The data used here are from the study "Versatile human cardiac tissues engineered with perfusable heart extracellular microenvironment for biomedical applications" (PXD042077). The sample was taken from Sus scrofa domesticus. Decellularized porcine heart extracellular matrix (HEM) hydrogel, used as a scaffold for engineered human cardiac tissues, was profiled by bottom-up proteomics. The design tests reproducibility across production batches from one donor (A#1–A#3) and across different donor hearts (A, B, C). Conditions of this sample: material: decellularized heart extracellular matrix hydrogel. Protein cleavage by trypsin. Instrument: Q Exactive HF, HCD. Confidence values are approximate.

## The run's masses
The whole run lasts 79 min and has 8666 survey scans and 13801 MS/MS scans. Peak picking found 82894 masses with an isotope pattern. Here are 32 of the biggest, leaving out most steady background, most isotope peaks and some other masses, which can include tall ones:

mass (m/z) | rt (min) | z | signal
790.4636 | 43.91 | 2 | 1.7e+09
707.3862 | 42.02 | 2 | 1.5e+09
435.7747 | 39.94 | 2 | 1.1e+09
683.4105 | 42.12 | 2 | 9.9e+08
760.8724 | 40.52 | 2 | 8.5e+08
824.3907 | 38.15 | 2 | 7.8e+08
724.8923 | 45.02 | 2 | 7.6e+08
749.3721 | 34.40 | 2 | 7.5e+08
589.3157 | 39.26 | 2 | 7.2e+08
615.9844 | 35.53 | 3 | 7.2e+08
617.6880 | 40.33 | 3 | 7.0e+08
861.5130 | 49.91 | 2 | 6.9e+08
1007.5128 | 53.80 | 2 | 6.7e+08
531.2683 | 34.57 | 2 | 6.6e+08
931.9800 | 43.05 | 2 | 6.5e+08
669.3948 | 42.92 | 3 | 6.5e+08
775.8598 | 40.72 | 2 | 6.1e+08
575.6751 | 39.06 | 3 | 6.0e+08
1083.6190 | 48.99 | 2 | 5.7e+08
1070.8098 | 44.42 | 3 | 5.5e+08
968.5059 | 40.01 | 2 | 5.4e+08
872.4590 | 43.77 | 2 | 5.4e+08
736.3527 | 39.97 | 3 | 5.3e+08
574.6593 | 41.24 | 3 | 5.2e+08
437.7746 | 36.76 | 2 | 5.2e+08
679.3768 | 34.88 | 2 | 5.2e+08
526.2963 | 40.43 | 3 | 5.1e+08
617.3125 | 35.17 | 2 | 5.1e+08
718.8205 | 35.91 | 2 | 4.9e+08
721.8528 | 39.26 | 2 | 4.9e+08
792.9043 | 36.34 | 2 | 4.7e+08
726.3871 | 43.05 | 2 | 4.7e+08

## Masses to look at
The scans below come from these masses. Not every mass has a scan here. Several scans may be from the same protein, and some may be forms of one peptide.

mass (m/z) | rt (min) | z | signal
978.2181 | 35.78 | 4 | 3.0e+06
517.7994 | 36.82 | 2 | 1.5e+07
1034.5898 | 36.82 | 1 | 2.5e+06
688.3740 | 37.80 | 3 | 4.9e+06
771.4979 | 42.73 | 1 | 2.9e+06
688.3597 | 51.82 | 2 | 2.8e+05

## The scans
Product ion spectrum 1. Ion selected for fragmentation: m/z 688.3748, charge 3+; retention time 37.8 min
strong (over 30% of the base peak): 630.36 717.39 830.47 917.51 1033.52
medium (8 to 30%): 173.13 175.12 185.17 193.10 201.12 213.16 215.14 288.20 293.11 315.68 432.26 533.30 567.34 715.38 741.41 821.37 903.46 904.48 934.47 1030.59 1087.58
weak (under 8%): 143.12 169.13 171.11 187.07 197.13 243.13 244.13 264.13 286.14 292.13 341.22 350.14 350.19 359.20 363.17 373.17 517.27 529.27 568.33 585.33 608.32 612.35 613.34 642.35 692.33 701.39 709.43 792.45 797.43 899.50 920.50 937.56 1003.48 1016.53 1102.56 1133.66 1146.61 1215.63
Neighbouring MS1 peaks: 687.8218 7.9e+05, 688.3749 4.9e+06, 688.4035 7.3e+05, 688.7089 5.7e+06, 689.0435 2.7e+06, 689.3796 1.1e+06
ID: VIDKEGVYEISLSPTGISR (confidence 0.99)
From: Alpha-ketoglutarate-dependent dioxygenase alkB homolog 3 (A0A480SMH5)
Identified fragments:
143.12  internal GI-CO
171.11  internal GI
173.13  internal IS-CO
175.12  y1
185.17  a2
187.07  internal EG
201.12  internal IS
213.16  b2
215.14  internal EI-CO
243.13  internal EI
244.13  internal DK
286.14  internal EGV
293.11  internal YE
315.68  y6(2+)
350.19  y7-H2O(2+)
359.20  y7(2+)
373.17  internal DKE
432.26  y4
517.27  b9(2+)
533.30  y5
585.33  b5
608.32  b11-H2O(2+)
612.35  y6-H2O
613.34  y6-NH3
630.36  y6
642.35  b6
717.39  y7
741.41  b7
830.47  y8
899.50  y9-H2O
904.48  b8
917.51  y9
1030.59  y10
1033.52  b9
1146.61  b10
1215.63  b11-H2O

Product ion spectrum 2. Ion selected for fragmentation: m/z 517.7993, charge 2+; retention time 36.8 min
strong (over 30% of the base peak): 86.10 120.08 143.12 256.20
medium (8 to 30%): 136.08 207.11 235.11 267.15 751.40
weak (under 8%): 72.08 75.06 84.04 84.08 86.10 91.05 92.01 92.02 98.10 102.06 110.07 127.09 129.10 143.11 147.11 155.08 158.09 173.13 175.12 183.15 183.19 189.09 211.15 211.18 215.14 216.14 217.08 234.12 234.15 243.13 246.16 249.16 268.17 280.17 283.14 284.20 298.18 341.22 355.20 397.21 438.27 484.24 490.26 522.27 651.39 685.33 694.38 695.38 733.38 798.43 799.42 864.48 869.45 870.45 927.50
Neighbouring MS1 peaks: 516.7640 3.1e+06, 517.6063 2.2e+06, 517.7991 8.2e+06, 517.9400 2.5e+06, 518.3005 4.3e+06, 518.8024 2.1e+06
ID: GLLEPPSPPK (confidence 0.90)
From: Glutaminyl-peptide cyclotransferase-like protein (A0A8D1AQP6)
Identified fragments:
84.04  imm(E-H2O)
84.08  imm(K-NH3)
86.10  imm(L/I)
102.06  imm(E)
129.10  y1-H2O
143.12  a2
147.11  y1
215.14  internal LE-CO
243.13  internal LE
256.20  a3
284.20  b3
341.22  y3
694.38  b7
733.38  y7-H2O
751.40  y7
864.48  y8

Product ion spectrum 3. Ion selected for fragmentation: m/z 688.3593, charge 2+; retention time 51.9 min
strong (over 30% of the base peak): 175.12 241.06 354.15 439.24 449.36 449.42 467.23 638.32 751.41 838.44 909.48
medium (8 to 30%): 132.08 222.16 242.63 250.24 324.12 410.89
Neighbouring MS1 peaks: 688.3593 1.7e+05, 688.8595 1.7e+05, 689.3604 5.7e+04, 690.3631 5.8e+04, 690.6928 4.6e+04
ID: C(+39.99)PIIASLSFGATR (confidence 0.75)
From: Alpha-ketoglutarate-dependent dioxygenase alkB homolog 3 (A0A480SMH5), if the peptide is right
Identified fragments:
175.12  y1
241.06  b2
354.15  b3
439.24  a4
467.23  b4
638.32  y6
751.41  y7
838.44  y8
909.48  y9

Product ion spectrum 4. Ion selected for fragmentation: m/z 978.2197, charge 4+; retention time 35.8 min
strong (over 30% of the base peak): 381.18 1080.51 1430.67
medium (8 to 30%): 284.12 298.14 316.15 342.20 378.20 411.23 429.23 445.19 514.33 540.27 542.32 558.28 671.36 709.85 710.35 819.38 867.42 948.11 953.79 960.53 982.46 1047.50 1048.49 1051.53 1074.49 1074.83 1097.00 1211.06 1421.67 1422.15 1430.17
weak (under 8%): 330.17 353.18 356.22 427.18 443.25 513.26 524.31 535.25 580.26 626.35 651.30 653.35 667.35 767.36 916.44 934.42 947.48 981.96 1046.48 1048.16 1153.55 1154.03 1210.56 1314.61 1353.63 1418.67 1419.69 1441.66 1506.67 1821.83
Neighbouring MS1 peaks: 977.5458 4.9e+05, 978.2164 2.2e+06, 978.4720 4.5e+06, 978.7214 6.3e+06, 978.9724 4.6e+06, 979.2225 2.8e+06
ID: LLDSLEPPGEPGPSTNITENDTVDGREEKPAASDSSGK (confidence 0.99)
From: Trafficking from ER to golgi regulator (TFG, I3LNI2)
Identified fragments:
284.12  internal PGE
298.14  internal LDS-H2O
316.15  internal LDS
330.17  internal SLE
342.20  b3
378.20  y4
381.18  internal EPPG
411.23  b4-H2O
429.23  b4
445.19  internal DSLE
514.33  a5
524.31  b5-H2O
535.25  internal PPGEPG
542.32  b5
580.26  y6
651.30  y7
653.35  b6-H2O
671.36  b6
709.85  y14(2+)
710.35  y14(2+) M+1
767.36  y15(2+)
819.38  y9
867.42  y17(2+)
947.48  y10
953.79  y28(3+)
981.96  y19(2+)
982.46  y19(2+) M+1
1046.48  y20(2+)
1048.16  y31(3+)
1048.49  y31(3+) M+1
1051.53  b10
1080.51  y32(3+)
1097.00  y21(2+)
1153.55  y22(2+)
1210.56  y23(2+)
1211.06  y23(2+) M+1
1421.67  y28-NH3(2+)
1430.17  y28(2+)
1430.67  y28(2+) M+1

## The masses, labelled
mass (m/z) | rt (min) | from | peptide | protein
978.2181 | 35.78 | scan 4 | LLDSLEPPGEPGPSTNITENDTVDGREEKPAASDSSGK | TFG
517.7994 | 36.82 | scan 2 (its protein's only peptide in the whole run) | GLLEPPSPPK | Glutaminyl-peptide cyclotransferase-like protein (A0A8D1AQP6) (rests on one peptide)
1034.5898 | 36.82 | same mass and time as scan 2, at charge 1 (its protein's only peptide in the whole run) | GLLEPPSPPK | Glutaminyl-peptide cyclotransferase-like protein (A0A8D1AQP6) (rests on one peptide)
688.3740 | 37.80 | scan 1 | VIDKEGVYEISLSPTGISR | Alpha-ketoglutarate-dependent dioxygenase alkB homolog 3 (A0A480SMH5)
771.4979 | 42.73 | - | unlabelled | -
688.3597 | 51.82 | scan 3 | C(+39.99)PIIASLSFGATR (uncertain) | Alpha-ketoglutarate-dependent dioxygenase alkB homolog 3 (A0A480SMH5), if the peptide is right